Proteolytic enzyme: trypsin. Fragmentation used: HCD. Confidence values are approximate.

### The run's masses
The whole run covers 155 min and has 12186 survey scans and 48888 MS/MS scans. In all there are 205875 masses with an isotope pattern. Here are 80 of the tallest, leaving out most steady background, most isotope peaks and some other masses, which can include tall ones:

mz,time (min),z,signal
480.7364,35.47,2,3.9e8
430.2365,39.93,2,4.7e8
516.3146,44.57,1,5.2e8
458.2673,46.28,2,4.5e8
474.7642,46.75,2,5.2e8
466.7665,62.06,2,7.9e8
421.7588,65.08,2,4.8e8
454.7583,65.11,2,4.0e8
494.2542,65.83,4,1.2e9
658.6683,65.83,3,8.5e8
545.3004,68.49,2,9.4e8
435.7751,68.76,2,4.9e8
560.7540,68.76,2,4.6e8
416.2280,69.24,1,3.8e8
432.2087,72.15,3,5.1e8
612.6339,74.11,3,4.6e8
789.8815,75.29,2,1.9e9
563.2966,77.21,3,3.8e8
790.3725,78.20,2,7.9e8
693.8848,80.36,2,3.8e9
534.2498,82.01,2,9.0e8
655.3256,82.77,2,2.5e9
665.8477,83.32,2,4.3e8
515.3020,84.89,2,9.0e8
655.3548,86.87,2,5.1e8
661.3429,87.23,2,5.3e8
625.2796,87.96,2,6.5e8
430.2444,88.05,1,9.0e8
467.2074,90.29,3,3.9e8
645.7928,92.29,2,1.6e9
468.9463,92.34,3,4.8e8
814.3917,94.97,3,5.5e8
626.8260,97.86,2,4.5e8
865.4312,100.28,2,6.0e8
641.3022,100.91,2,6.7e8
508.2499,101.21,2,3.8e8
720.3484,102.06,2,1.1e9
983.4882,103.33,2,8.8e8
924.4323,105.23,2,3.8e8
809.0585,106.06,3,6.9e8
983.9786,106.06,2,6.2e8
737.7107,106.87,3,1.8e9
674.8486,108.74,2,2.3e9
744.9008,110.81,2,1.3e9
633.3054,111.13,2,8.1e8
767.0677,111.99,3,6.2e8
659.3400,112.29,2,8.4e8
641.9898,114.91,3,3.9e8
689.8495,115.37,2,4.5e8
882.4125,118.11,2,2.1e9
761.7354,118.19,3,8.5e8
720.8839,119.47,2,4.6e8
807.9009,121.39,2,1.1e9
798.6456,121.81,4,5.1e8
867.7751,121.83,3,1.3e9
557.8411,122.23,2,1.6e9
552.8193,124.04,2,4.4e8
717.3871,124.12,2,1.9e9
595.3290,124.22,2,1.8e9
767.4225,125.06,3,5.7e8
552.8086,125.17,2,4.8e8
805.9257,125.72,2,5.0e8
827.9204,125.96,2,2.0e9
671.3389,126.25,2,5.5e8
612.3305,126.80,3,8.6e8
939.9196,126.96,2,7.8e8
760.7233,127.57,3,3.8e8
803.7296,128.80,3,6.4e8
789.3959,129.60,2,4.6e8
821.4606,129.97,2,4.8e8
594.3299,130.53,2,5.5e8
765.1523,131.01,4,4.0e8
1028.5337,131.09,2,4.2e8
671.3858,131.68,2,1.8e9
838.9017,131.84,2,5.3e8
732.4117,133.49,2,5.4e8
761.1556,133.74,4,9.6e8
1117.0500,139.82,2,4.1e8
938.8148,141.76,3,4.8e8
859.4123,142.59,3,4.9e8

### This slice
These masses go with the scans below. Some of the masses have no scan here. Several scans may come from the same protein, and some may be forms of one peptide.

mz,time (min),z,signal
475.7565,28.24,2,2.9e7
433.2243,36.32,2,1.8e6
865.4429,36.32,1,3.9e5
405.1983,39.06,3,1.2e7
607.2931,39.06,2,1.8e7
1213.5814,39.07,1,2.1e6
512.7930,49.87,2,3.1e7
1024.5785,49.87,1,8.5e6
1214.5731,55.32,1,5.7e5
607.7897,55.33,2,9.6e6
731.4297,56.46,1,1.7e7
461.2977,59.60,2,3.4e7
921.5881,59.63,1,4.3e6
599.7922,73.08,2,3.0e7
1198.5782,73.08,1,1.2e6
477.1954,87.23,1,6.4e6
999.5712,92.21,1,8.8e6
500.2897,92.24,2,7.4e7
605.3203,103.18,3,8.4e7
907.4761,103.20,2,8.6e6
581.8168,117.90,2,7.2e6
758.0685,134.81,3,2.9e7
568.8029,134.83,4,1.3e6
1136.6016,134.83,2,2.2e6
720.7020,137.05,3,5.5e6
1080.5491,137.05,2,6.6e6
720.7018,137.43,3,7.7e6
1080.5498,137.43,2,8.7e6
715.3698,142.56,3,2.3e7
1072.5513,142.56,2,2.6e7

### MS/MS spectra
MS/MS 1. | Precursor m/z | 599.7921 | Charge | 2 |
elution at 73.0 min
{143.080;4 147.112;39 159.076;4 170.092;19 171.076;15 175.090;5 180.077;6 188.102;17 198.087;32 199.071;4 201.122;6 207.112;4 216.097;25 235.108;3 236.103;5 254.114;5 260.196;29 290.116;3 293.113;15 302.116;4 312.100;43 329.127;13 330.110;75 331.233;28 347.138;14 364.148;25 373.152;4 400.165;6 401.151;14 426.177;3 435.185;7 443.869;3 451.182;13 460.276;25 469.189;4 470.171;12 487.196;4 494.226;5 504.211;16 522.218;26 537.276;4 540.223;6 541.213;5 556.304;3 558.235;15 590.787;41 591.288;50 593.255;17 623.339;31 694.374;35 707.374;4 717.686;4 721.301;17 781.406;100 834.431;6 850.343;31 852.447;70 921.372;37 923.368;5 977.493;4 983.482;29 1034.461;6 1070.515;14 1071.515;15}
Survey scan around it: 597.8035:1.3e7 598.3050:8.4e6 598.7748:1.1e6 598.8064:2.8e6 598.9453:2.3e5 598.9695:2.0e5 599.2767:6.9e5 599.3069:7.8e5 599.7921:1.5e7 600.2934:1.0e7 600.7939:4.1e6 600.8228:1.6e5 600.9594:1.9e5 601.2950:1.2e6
First choice: QSMASAYEAIK (secure)
Protein: Probable cytosol aminopeptidase (pepA, Q6MH10)
Fragment annotation:
mz,ion
147.112,y1
260.196,y2
331.233,y3
460.276,y4
623.339,y5
694.374,y6
781.406,y7
852.447,y8
983.482,y9
1070.515,y10
216.097,b2
347.138,b3
834.431,y8-H2O
198.087,b2-H2O
199.071,b2-NH3
329.127,b3-H2O
330.110,b3-NH3
400.165,b4-H2O
401.151,b4-NH3
487.196,b5-H2O
558.235,b6-H2O
721.301,b7-H2O
850.343,b8-H2O
921.372,b9-H2O
1034.461,b10-H2O
188.102,a2
590.787,p-H2O^2
159.076,internal-AS
207.112,internal-AY-CO
235.108,internal-AY
290.116,internal-SMA
293.113,internal-YE
364.148,internal-AYE
435.185,internal-AYEA
451.182,internal-SAYE
591.288,p-H2O^2+i
1071.515,y10+i

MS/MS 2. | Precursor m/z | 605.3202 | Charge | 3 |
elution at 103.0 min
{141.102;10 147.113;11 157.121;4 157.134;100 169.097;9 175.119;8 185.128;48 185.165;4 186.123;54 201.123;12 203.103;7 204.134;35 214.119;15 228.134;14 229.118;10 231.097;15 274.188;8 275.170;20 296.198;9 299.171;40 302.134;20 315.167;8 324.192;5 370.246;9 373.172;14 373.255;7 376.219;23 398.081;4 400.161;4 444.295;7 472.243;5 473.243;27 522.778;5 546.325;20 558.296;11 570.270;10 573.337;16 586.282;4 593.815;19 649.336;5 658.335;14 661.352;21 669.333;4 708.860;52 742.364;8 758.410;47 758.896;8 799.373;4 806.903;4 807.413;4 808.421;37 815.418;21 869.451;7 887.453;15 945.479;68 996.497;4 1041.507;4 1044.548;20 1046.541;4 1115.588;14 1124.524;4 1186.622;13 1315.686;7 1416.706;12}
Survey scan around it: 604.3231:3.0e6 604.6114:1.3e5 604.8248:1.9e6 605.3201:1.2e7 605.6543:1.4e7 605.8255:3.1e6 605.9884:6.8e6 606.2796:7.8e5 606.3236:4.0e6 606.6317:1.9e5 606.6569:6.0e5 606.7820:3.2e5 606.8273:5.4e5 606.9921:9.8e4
First choice: ALNVTEAAVHFDGITAGK (secure)
Protein: Probable cytosol aminopeptidase (pepA, Q6MH10)
Fragment annotation:
mz,ion
147.113,y1
204.134,y2
275.170,y3
376.219,y4
546.325,y6
661.352,y7
808.421,y8
945.479,y9
473.243,y9^2
1044.548,y10
522.778,y10^2
1115.588,y11
558.296,y11^2
1186.622,y12
593.815,y12^2
658.335,y13^2
1416.706,y14
708.860,y14^2
815.418,y16^2
185.128,b2
299.171,b3
186.123,y2-H2O
649.336,y13-H2O^2
806.903,y16-NH3^2
157.134,a2
201.123,internal-VT
203.103,internal-TE-CO
214.119,internal-NV
228.134,internal-LN
231.097,internal-TE
302.134,internal-TEA
315.167,internal-NVT
373.172,internal-TEAA
400.161,internal-HFD

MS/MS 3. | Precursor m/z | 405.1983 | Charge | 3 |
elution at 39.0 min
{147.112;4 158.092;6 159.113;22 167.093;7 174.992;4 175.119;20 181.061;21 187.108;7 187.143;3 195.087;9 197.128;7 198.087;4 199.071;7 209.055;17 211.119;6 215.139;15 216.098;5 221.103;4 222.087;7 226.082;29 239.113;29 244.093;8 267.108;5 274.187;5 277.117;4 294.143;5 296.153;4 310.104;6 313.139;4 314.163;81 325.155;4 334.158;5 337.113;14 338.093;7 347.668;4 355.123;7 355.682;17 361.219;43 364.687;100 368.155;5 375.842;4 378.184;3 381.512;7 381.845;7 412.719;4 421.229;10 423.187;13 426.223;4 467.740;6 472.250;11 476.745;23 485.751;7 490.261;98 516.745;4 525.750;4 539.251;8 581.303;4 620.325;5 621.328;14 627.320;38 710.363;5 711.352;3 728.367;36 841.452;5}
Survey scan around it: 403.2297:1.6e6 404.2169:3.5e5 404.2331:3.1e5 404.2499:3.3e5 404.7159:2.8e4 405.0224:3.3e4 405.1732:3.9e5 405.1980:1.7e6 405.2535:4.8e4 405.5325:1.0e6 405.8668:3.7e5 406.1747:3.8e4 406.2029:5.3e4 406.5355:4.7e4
First choice: ENEITHESVR (secure)
Protein: Probable cytosol aminopeptidase (pepA, Q6MH10)
Fragment annotation:
mz,ion
175.119,y1
274.187,y2
361.219,y3
490.261,y4
627.320,y5
314.163,y5^2
728.367,y6
364.687,y6^2
841.452,y7
421.229,y7^2
485.751,y8^2
244.093,b2
158.092,y1-NH3
472.250,y4-H2O
710.363,y6-H2O
355.682,y6-H2O^2
412.719,y7-NH3^2
476.745,y8-H2O^2
226.082,b2-H2O
355.123,b3-H2O
216.098,a2
159.113,internal-SV-CO
187.108,internal-SV
187.143,internal-IT-CO
197.128,internal-IT-H2O
211.119,internal-TH-CO
215.139,internal-IT
221.103,internal-TH-H2O
239.113,internal-TH
267.108,internal-HE
368.155,internal-THE

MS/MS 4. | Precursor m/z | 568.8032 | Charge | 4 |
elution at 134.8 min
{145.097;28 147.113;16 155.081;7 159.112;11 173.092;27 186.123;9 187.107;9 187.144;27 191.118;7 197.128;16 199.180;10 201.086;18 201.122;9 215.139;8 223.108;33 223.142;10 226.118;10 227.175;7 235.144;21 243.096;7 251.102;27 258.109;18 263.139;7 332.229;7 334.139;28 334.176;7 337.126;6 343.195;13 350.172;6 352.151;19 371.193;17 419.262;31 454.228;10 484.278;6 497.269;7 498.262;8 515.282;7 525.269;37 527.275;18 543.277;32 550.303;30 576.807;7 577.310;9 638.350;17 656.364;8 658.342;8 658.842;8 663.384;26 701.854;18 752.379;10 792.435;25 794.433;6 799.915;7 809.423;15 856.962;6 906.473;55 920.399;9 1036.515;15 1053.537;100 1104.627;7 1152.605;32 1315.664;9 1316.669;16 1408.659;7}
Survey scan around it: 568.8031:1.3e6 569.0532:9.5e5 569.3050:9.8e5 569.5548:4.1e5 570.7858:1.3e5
First choice: ATAEGLILTSYVFNELMSGKK (secure)
Protein: Probable cytosol aminopeptidase (pepA, Q6MH10)
Fragment annotation:
mz,ion
147.113,y1
332.229,y3
419.262,y4
550.303,y5
663.384,y6
792.435,y7
906.473,y8
1053.537,y9
527.275,y9^2
1152.605,y10
576.807,y10^2
1315.664,y11
658.342,y11^2
701.854,y12^2
752.379,y13^2
577.310,y15^3
173.092,b2
543.277,b6
656.364,b7
1036.515,y9-NH3
799.915,y14-H2O^2
856.962,y15-NH3^2
155.081,b2-H2O
226.118,b3-H2O
525.269,b6-H2O
638.350,b7-H2O
145.097,a2
515.282,a6
186.123,internal-GK
187.144,internal-LT-CO
197.128,internal-LT-H2O
199.180,internal-LI-CO
201.086,internal-AE
215.139,internal-LT
223.108,internal-SY-CO
227.175,internal-LI
235.144,internal-YV-CO
251.102,internal-SY
258.109,internal-AEG
263.139,internal-YV
334.139,internal-TSY-H2O
350.172,internal-SYV
352.151,internal-TSY
371.193,internal-AEGL
658.842,y11^2+i

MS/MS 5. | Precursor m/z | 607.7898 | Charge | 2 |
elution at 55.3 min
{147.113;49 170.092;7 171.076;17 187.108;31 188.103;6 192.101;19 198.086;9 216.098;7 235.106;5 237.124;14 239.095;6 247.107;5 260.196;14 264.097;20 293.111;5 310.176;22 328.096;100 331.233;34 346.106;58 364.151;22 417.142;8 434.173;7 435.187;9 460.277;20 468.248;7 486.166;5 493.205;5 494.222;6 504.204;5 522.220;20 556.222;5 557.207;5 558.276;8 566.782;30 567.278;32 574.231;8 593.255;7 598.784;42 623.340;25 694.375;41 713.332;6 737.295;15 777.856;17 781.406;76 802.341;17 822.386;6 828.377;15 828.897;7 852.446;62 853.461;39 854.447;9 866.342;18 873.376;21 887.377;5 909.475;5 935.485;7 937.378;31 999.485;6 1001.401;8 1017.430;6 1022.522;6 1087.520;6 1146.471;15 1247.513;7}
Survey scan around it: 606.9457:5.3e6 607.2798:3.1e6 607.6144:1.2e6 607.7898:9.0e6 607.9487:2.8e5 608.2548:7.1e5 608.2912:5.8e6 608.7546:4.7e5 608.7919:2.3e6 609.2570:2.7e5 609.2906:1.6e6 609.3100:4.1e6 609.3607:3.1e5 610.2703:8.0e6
Compared with scan 1, this peptide measures about 16.00 Da heavier. Shared peaks include scan 1's y1, y2, y3, y4, y5, y6, y7 and y8. Moved by the same mass: that scan's y9 to 999.485.
First choice: QSM[Oxidation]ASAYEAIK (secure)
Protein: Probable cytosol aminopeptidase (pepA, Q6MH10)
Fragment annotation:
mz,ion
147.113,y1
260.196,y2
331.233,y3
460.277,y4
623.340,y5
694.375,y6
781.406,y7
852.446,y8
999.485,y9
216.098,b2
434.173,b4
935.485,y9-CH4SO
198.086,b2-H2O
346.106,b3-NH3
417.142,b4-NH3
574.231,b6-H2O
737.295,b7-H2O
866.342,b8-H2O
937.378,b9-H2O
188.103,a2
598.784,p-H2O^2
235.106,internal-AY
293.111,internal-YE
364.151,internal-AYE
435.187,internal-AYEA

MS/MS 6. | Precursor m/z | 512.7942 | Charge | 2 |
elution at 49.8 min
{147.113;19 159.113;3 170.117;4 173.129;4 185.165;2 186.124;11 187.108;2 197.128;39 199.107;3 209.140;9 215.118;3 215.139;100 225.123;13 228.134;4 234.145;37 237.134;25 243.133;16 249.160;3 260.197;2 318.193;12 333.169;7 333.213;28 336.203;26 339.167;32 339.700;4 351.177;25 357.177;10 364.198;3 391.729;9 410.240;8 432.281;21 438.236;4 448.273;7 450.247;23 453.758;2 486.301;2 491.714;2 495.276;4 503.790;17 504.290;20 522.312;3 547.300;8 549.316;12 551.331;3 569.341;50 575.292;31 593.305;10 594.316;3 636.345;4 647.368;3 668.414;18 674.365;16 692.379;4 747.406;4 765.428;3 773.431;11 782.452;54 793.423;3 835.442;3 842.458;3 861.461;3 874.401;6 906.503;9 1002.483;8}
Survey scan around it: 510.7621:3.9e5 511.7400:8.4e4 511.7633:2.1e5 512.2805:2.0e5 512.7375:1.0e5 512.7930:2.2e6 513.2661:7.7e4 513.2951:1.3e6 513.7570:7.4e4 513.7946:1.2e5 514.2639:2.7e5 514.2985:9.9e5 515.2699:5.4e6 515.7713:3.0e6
First choice: EINVHVVSK (secure)
Protein: Probable cytosol aminopeptidase (pepA, Q6MH10)
Fragment annotation:
mz,ion
147.113,y1
234.145,y2
333.213,y3
432.281,y4
569.341,y5
668.414,y6
782.452,y7
391.729,y7^2
448.273,y8^2
243.133,b2
357.177,b3
593.305,b5
692.379,b6
551.331,y5-H2O
765.428,y7-NH3
225.123,b2-H2O
339.167,b3-H2O
438.236,b4-H2O
575.292,b5-H2O
674.365,b6-H2O
773.431,b7-H2O
215.139,a2
503.790,p-H2O^2
159.113,internal-VS-CO
187.108,internal-VS
209.140,internal-VH-CO
228.134,internal-IN
237.134,internal-VH
336.203,internal-VHV
351.177,internal-NVH
450.247,internal-NVHV
504.290,p-H2O^2+i

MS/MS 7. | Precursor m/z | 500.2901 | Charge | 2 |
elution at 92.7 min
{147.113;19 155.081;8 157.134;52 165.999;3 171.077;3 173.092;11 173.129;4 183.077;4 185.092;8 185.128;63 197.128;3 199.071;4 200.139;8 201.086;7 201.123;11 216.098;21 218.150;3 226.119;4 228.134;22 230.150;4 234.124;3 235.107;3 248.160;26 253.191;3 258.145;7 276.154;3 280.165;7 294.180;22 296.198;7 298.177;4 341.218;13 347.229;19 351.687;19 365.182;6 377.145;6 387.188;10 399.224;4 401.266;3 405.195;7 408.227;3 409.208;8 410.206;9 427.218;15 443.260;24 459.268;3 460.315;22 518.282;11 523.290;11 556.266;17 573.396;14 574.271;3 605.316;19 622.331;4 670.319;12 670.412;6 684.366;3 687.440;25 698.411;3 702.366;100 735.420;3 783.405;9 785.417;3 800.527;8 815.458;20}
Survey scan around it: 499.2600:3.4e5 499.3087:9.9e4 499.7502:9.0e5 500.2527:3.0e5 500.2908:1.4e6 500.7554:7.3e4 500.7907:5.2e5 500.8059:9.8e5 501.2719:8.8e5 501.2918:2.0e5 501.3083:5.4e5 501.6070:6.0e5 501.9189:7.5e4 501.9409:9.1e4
First choice: ALLPSLEEK (secure)
Protein: Probable cytosol aminopeptidase (pepA, Q6MH10)
Fragment annotation:
mz,ion
147.113,y1
276.154,y2
405.195,y3
518.282,y4
605.316,y5
702.366,y6
351.687,y6^2
815.458,y7
408.227,y7^2
185.128,b2
258.145,y2-H2O
387.188,y3-H2O
399.224,y7-H2O^2
157.134,a2
173.129,internal-SL-CO
185.092,internal-PS
201.123,internal-SL
280.165,internal-LPS-H2O
298.177,internal-LPS
427.218,internal-PSLE
Likely interfering peptide: EALNILVTK (2+, m/z 500.81): b2 201.086, y2 248.160, y3 347.229, y4 460.315, y5 573.396, y6 687.440, y7 800.527

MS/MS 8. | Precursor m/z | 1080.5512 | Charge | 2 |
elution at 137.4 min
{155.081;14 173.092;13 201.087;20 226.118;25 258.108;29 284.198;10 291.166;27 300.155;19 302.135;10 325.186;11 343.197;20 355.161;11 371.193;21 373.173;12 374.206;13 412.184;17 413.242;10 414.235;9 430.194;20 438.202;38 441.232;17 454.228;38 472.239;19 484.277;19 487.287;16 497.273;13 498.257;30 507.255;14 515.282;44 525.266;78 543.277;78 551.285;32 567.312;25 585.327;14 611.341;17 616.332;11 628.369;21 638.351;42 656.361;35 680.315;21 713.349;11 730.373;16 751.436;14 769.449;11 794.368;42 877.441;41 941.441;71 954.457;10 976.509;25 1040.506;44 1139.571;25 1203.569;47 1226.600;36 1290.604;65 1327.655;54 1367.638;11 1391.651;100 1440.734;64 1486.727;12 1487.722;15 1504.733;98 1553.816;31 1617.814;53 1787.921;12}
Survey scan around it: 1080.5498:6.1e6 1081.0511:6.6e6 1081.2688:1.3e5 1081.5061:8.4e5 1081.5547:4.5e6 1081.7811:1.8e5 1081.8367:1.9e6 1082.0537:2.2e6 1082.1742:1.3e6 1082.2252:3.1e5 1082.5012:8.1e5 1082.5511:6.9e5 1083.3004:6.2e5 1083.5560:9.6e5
Compared with scan 4, the neutral mass is about 112.10 Da lighter. Recurring here: scan 4's b2, b6 and b7. Moved by the same mass: scan 4's y5 to 438.202 (y4 here), y6 to 551.285 (y5 here), y8 to 794.368 (y7 here), y9 to 941.441 (y8 here), y10 to 1040.506 (y9 here).
First choice: ATAEGLILTSYVFNELM[Oxidation]SGK (secure)
Protein: Probable cytosol aminopeptidase (pepA, Q6MH10)
Fragment annotation:
mz,ion
291.166,y3
438.202,y4
551.285,y5
794.368,y7
941.441,y8
1040.506,y9
1203.569,y10
1290.604,y11
1391.651,y12
1504.733,y13
1617.814,y14
1787.921,y16
173.092,b2
373.173,b4
430.194,b5
543.277,b6
656.361,b7
769.449,b8
374.206,y4-CH4SO
487.287,y5-CH4SO
616.332,y6-CH4SO
730.373,y7-CH4SO
877.441,y8-CH4SO
976.509,y9-CH4SO
1139.571,y10-CH4SO
1226.600,y11-CH4SO
1327.655,y12-CH4SO
1440.734,y13-CH4SO
1486.727,y13-H2O
1553.816,y14-CH4SO
155.081,b2-H2O
226.118,b3-H2O
355.161,b4-H2O
412.184,b5-H2O
525.266,b6-H2O
638.351,b7-H2O
751.436,b8-H2O
515.282,a6
628.369,a7
201.087,internal-AE
258.108,internal-AEG
284.198,internal-GLI
300.155,internal-EGL
302.135,internal-TAE
371.193,internal-AEGL
413.242,internal-EGLI
1487.722,y13-H2O+i

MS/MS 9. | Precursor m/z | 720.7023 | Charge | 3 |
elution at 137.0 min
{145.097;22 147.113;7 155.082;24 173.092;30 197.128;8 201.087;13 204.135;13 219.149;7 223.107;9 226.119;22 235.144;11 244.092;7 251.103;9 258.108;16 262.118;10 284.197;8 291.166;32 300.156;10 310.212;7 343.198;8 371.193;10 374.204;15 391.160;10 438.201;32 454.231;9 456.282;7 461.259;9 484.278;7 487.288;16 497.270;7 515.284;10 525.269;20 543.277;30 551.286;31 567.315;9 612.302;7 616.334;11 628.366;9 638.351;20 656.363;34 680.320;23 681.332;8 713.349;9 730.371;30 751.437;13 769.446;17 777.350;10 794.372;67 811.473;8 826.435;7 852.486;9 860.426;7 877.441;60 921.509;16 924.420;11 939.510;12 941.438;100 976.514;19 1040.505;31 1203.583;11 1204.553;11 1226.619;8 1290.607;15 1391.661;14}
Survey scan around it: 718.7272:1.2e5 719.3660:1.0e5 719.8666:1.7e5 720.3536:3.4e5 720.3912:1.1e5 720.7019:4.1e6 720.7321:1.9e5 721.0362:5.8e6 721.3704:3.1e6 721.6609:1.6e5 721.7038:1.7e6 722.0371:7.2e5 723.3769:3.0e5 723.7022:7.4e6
The same neutral mass as scan 8, in a different charge state and at about the same time. The peaks in common include that scan's y4, y5, y7, y8, y9, y10, y11 and y12.
First choice: ATAEGLILTSYVFNELM[Oxidation]SGK (secure)
Protein: Probable cytosol aminopeptidase (pepA, Q6MH10)
Fragment annotation:
mz,ion
147.113,y1
204.135,y2
291.166,y3
438.201,y4
551.286,y5
680.320,y6
794.372,y7
941.438,y8
1040.505,y9
1203.583,y10
1290.607,y11
1391.661,y12
173.092,b2
543.277,b6
656.363,b7
769.446,b8
374.204,y4-CH4SO
487.288,y5-CH4SO
616.334,y6-CH4SO
730.371,y7-CH4SO
777.350,y7-NH3
877.441,y8-CH4SO
924.420,y8-NH3
976.514,y9-CH4SO
155.082,b2-H2O
226.119,b3-H2O
525.269,b6-H2O
638.351,b7-H2O
751.437,b8-H2O
852.486,b9-H2O
939.510,b10-H2O
145.097,a2
515.284,a6
628.366,a7
201.087,internal-AE
223.107,internal-SY-CO
244.092,internal-NE
251.103,internal-SY
258.108,internal-AEG
262.118,internal-FN
284.197,internal-GLI
300.156,internal-EGL
371.193,internal-AEGL
391.160,internal-FNE

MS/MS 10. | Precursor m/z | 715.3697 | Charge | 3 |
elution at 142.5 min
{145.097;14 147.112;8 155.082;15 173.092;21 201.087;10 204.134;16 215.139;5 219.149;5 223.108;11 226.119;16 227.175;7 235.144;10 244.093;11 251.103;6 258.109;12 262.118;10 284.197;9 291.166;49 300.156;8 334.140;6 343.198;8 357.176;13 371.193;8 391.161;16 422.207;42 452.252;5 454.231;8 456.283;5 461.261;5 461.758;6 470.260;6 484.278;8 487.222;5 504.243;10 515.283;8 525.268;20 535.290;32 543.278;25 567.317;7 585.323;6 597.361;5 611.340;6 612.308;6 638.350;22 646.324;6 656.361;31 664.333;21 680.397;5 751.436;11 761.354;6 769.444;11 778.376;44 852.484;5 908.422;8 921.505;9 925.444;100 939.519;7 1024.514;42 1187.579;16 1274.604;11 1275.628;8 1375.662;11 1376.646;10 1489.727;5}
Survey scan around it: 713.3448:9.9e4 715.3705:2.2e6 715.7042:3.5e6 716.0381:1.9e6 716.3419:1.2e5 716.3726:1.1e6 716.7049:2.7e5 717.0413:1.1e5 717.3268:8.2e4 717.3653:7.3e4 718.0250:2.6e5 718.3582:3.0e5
Compared with scan 9, this peptide measures about 16.00 Da lighter. Recurring here: scan 9's b2, b6, b7, b8, y1, y2 and y3. Moved by the same mass: scan 9's y4 to 422.207, y5 to 535.290, y6 to 664.333, y7 to 778.376, y8 to 925.444.
First choice: ATAEGLILTSYVFNELMSGK (secure)
Protein: Probable cytosol aminopeptidase (pepA, Q6MH10)
Fragment annotation:
mz,ion
147.112,y1
204.134,y2
291.166,y3
422.207,y4
535.290,y5
664.333,y6
778.376,y7
925.444,y8
1024.514,y9
1187.579,y10
1274.604,y11
1375.662,y12
173.092,b2
543.278,b6
656.361,b7
769.444,b8
646.324,y6-H2O
761.354,y7-NH3
908.422,y8-NH3
504.243,y9-NH3^2
155.082,b2-H2O
226.119,b3-H2O
525.268,b6-H2O
638.350,b7-H2O
751.436,b8-H2O
852.484,b9-H2O
939.519,b10-H2O
145.097,a2
515.283,a6
201.087,internal-AE
215.139,internal-LT
223.108,internal-SY-CO
227.175,internal-LI
244.093,internal-NE
251.103,internal-SY
258.109,internal-AEG
262.118,internal-FN
284.197,internal-GLI
300.156,internal-EGL
357.176,internal-NEL
371.193,internal-AEGL
391.161,internal-FNE

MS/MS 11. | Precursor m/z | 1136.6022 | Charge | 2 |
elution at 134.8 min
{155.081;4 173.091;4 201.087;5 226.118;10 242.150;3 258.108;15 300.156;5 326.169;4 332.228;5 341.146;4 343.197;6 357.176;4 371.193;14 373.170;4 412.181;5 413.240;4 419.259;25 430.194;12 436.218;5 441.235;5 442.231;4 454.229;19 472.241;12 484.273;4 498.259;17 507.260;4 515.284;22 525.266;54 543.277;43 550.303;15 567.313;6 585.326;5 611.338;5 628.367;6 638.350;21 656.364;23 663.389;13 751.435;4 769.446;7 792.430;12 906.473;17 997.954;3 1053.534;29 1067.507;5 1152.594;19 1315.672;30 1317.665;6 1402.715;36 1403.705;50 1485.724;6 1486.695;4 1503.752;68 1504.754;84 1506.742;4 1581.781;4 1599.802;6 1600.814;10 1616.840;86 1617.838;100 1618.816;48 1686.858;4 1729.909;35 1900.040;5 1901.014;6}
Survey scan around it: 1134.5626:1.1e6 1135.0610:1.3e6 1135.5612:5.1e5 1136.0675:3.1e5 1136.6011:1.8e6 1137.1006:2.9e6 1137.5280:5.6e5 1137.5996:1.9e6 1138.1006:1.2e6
The same neutral mass as scan 4, at another charge and at about the same time. Recurring here: scan 4's y4, y5, y6, y7, y8, y9, y10 and y11.
First choice: ATAEGLILTSYVFNELMSGKK (secure)
Protein: Probable cytosol aminopeptidase (pepA, Q6MH10)
Fragment annotation:
mz,ion
332.228,y3
419.259,y4
550.303,y5
663.389,y6
792.430,y7
906.473,y8
1053.534,y9
1152.594,y10
1315.672,y11
1402.715,y12
1503.752,y13
1616.840,y14
1729.909,y15
1900.040,y17
173.091,b2
373.170,b4
430.194,b5
543.277,b6
656.364,b7
769.446,b8
1485.724,y13-H2O
1599.802,y14-NH3
155.081,b2-H2O
226.118,b3-H2O
412.181,b5-H2O
525.266,b6-H2O
638.350,b7-H2O
751.435,b8-H2O
515.284,a6
628.367,a7
201.087,internal-AE
258.108,internal-AEG
300.156,internal-EGL
357.176,internal-NEL
371.193,internal-AEGL
413.240,internal-EGLI
1504.754,y13+i
1600.814,y14-NH3+i
1617.838,y14+i

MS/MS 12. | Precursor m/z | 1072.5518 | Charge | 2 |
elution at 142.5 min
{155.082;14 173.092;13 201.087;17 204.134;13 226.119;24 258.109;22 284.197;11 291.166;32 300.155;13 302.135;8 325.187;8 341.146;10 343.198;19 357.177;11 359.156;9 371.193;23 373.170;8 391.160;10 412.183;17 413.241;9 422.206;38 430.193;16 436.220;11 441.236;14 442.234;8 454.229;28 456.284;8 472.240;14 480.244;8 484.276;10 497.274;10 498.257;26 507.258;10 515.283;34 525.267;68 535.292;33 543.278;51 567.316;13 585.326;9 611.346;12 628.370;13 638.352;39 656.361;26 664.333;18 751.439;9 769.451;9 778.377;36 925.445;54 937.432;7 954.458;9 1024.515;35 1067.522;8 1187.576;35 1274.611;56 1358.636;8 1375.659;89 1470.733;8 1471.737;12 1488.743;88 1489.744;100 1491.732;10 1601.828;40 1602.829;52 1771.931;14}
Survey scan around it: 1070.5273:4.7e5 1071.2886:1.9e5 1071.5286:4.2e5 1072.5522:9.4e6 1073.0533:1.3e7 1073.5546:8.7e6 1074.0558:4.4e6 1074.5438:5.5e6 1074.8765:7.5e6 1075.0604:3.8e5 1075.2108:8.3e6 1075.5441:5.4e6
The same neutral mass as scan 10, in a different charge state and at about the same time. The peaks in common include that scan's y5, y6, y7, y8, y9, y10, y11 and y12.
First choice: ATAEGLILTSYVFNELMSGK (secure)
Protein: Probable cytosol aminopeptidase (pepA, Q6MH10)
Fragment annotation:
mz,ion
204.134,y2
291.166,y3
422.206,y4
535.292,y5
664.333,y6
778.377,y7
925.445,y8
1024.515,y9
1187.576,y10
1274.611,y11
1375.659,y12
1488.743,y13
1601.828,y14
1771.931,y16
173.092,b2
373.170,b4
430.193,b5
543.278,b6
656.361,b7
769.451,b8
1358.636,y12-NH3
1470.733,y13-H2O
155.082,b2-H2O
226.119,b3-H2O
412.183,b5-H2O
525.267,b6-H2O
638.352,b7-H2O
751.439,b8-H2O
515.283,a6
628.370,a7
201.087,internal-AE
258.109,internal-AEG
284.197,internal-GLI
300.155,internal-EGL
302.135,internal-TAE
357.177,internal-NEL
359.156,internal-TAEG
371.193,internal-AEGL
391.160,internal-FNE
413.241,internal-EGLI
1471.737,y13-H2O+i
1489.744,y13+i
1602.829,y14+i

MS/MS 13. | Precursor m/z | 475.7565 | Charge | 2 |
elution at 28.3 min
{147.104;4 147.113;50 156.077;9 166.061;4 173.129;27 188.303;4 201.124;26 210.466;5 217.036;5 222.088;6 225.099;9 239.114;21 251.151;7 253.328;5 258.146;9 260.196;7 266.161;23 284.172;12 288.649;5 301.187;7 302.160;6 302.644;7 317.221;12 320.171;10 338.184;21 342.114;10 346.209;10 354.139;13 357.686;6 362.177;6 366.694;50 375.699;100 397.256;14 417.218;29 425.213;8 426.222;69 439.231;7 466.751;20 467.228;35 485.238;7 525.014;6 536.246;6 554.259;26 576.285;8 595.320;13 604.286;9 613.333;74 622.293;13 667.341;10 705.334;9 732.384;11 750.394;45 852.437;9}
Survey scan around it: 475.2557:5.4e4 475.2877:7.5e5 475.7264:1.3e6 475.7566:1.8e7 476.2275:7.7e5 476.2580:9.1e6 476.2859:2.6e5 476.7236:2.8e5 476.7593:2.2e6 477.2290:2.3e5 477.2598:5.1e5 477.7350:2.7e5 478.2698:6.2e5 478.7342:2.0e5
First choice: VTHSEIHK (uncertain) or VTHSELHK (uncertain)
Protein: Probable cytosol aminopeptidase (pepA, Q6MH10)
Fragment annotation (first sequence):
mz,ion
147.113,y1
284.172,y2
397.256,y3
613.333,y5
750.394,y6
375.699,y6^2
426.222,y7^2
201.124,b2
338.184,b3
425.213,b4
554.259,b5
667.341,b6
266.161,y2-H2O
595.320,y5-H2O
732.384,y6-H2O
366.694,y6-H2O^2
417.218,y7-H2O^2
320.171,b3-H2O
536.246,b5-H2O
173.129,a2
466.751,p-H2O^2
225.099,internal-HS
239.114,internal-TH
251.151,internal-IH
354.139,internal-HSE
467.228,internal-HSEI

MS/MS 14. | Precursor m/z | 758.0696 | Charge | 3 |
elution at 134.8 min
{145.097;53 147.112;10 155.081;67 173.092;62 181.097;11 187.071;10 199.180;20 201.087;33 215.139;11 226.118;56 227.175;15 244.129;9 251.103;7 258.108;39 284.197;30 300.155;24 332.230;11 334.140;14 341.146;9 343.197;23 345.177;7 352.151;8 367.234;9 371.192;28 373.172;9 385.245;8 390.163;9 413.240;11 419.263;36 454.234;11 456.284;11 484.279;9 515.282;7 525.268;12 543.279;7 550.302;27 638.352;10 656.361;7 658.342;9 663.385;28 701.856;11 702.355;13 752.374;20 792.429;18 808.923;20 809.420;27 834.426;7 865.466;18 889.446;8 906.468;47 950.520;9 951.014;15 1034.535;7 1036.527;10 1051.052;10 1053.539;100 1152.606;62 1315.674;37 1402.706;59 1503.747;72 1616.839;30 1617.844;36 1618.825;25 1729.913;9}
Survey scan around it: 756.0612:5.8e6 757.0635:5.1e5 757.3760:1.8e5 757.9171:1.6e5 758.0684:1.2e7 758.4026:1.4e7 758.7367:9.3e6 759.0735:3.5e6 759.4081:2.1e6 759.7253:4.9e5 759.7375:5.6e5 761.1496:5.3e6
The same neutral mass as scan 11, at another charge and at about the same time. The peaks in common include scan 11's y8, y9, y10, y11, y12, y13, y14 and y15.
First choice: ATAEGLILTSYVFNELMSGKK (secure)
Protein: Probable cytosol aminopeptidase (pepA, Q6MH10)
Fragment annotation:
mz,ion
147.112,y1
332.230,y3
419.263,y4
550.302,y5
663.385,y6
792.429,y7
906.468,y8
1053.539,y9
1152.606,y10
1315.674,y11
658.342,y11^2
1402.706,y12
701.856,y12^2
1503.747,y13
752.374,y13^2
1616.839,y14
808.923,y14^2
1729.913,y15
865.466,y15^2
950.520,y17^2
173.092,b2
244.129,b3
373.172,b4
543.279,b6
656.361,b7
889.446,y8-NH3
155.081,b2-H2O
226.118,b3-H2O
525.268,b6-H2O
638.352,b7-H2O
145.097,a2
345.177,a4
515.282,a6
187.071,internal-EG
199.180,internal-LI-CO
201.087,internal-AE
215.139,internal-LT
227.175,internal-LI
251.103,internal-SY
258.108,internal-AEG
284.197,internal-GLI
300.155,internal-EGL
334.140,internal-TSY-H2O
352.151,internal-TSY
371.192,internal-AEGL
413.240,internal-EGLI
702.355,y12^2+i
809.420,y14^2+i
951.014,y17^2+i
1617.844,y14+i

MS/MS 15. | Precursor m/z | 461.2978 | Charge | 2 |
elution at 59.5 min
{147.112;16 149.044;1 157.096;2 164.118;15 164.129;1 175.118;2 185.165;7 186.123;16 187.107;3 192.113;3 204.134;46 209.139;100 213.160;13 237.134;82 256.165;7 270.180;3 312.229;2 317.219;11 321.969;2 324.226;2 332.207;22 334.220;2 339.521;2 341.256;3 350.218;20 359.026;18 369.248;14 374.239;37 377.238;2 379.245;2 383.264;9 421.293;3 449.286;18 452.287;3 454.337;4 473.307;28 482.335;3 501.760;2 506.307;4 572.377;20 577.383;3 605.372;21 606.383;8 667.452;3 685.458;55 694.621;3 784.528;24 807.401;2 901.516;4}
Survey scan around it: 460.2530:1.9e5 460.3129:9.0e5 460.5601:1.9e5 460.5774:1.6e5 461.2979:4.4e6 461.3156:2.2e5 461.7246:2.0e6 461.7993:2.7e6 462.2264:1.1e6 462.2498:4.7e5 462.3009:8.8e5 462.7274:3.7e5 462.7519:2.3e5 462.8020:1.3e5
First choice: HVIVVGLGK (secure)
Protein: Probable cytosol aminopeptidase (pepA, Q6MH10)
Fragment annotation:
mz,ion
147.112,y1
204.134,y2
317.219,y3
374.239,y4
473.307,y5
572.377,y6
685.458,y7
784.528,y8
237.134,b2
350.218,b3
449.286,b4
605.372,b6
186.123,y2-H2O
187.107,y2-NH3
332.207,b3-H2O
209.139,a2
421.293,a4
577.383,a6
452.287,p-H2O^2
157.096,internal-VG
185.165,internal-VI-CO
213.160,internal-VI
256.165,internal-VVG
270.180,internal-VGL
312.229,internal-VIV
369.248,internal-IVVG

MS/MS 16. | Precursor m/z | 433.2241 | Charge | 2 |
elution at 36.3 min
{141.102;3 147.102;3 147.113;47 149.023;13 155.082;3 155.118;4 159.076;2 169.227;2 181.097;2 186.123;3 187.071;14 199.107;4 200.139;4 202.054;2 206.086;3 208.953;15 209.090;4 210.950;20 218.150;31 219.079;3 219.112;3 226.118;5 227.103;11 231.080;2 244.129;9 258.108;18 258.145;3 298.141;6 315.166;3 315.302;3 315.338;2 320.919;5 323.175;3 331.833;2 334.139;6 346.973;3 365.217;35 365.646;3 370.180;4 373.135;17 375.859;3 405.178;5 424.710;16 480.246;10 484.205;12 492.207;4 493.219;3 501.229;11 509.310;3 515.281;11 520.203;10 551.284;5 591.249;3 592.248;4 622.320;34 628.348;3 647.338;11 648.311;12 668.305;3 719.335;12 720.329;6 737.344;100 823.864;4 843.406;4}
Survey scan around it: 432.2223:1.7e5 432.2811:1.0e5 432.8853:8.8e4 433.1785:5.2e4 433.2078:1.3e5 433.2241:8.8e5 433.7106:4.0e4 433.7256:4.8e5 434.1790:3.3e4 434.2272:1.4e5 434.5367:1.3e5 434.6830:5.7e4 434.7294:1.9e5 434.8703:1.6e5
First choice: KDAADFAK (secure)
Protein: Probable cytosol aminopeptidase (pepA, Q6MH10)
Fragment annotation:
mz,ion
147.113,y1
218.150,y2
365.217,y3
480.246,y4
551.284,y5
622.320,y6
737.344,y7
244.129,b2
315.166,b3
501.229,b5
719.335,b7
200.139,y2-H2O
226.118,b2-H2O
227.103,b2-NH3
298.141,b3-NH3
484.205,b5-NH3
424.710,p-NH3^2
159.076,internal-DA-CO
187.071,internal-DA
219.112,internal-FA
258.108,internal-DAA
334.139,internal-ADF
373.135,internal-DAAD
405.178,internal-AADF

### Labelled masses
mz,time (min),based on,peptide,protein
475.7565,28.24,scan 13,VTHSEIHK (I or L uncertain),pepA
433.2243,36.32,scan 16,KDAADFAK,pepA
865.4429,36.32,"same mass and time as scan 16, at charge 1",KDAADFAK,pepA
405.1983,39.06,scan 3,ENEITHESVR,pepA
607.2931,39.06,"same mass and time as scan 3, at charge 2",ENEITHESVR,pepA
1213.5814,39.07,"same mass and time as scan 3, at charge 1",ENEITHESVR,pepA
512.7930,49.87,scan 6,EINVHVVSK,pepA
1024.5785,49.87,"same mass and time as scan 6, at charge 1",EINVHVVSK,pepA
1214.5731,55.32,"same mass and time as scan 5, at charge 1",QSM[Oxidation]ASAYEAIK,pepA
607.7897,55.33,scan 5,QSM[Oxidation]ASAYEAIK,pepA
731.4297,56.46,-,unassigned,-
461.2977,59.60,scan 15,HVIVVGLGK,pepA
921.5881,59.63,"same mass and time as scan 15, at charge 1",HVIVVGLGK,pepA
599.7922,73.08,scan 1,QSMASAYEAIK,pepA
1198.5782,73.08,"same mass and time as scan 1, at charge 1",QSMASAYEAIK,pepA
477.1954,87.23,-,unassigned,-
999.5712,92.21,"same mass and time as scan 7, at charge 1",ALLPSLEEK,pepA
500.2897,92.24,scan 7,ALLPSLEEK,pepA
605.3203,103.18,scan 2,ALNVTEAAVHFDGITAGK,pepA
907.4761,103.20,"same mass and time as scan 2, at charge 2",ALNVTEAAVHFDGITAGK,pepA
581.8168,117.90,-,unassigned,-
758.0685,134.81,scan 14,ATAEGLILTSYVFNELMSGKK,pepA
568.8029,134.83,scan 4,ATAEGLILTSYVFNELMSGKK,pepA
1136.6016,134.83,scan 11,ATAEGLILTSYVFNELMSGKK,pepA
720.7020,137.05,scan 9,ATAEGLILTSYVFNELM[Oxidation]SGK,pepA
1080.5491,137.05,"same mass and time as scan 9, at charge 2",ATAEGLILTSYVFNELM[Oxidation]SGK,pepA
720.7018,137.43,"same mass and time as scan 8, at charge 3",ATAEGLILTSYVFNELM[Oxidation]SGK,pepA
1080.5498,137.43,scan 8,ATAEGLILTSYVFNELM[Oxidation]SGK,pepA
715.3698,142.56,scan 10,ATAEGLILTSYVFNELMSGK,pepA
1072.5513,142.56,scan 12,ATAEGLILTSYVFNELMSGK,pepA

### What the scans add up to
- Scans 1, 2, 3, 4, 5, 6, 7, 8, 9, 10, 11, 12, 13, 14, 15 and 16: 10 peptides of Probable cytosol aminopeptidase (pepA, Q6MH10). These scans cover residues 34-50, 72-148 and 152-160 of its 500 residues.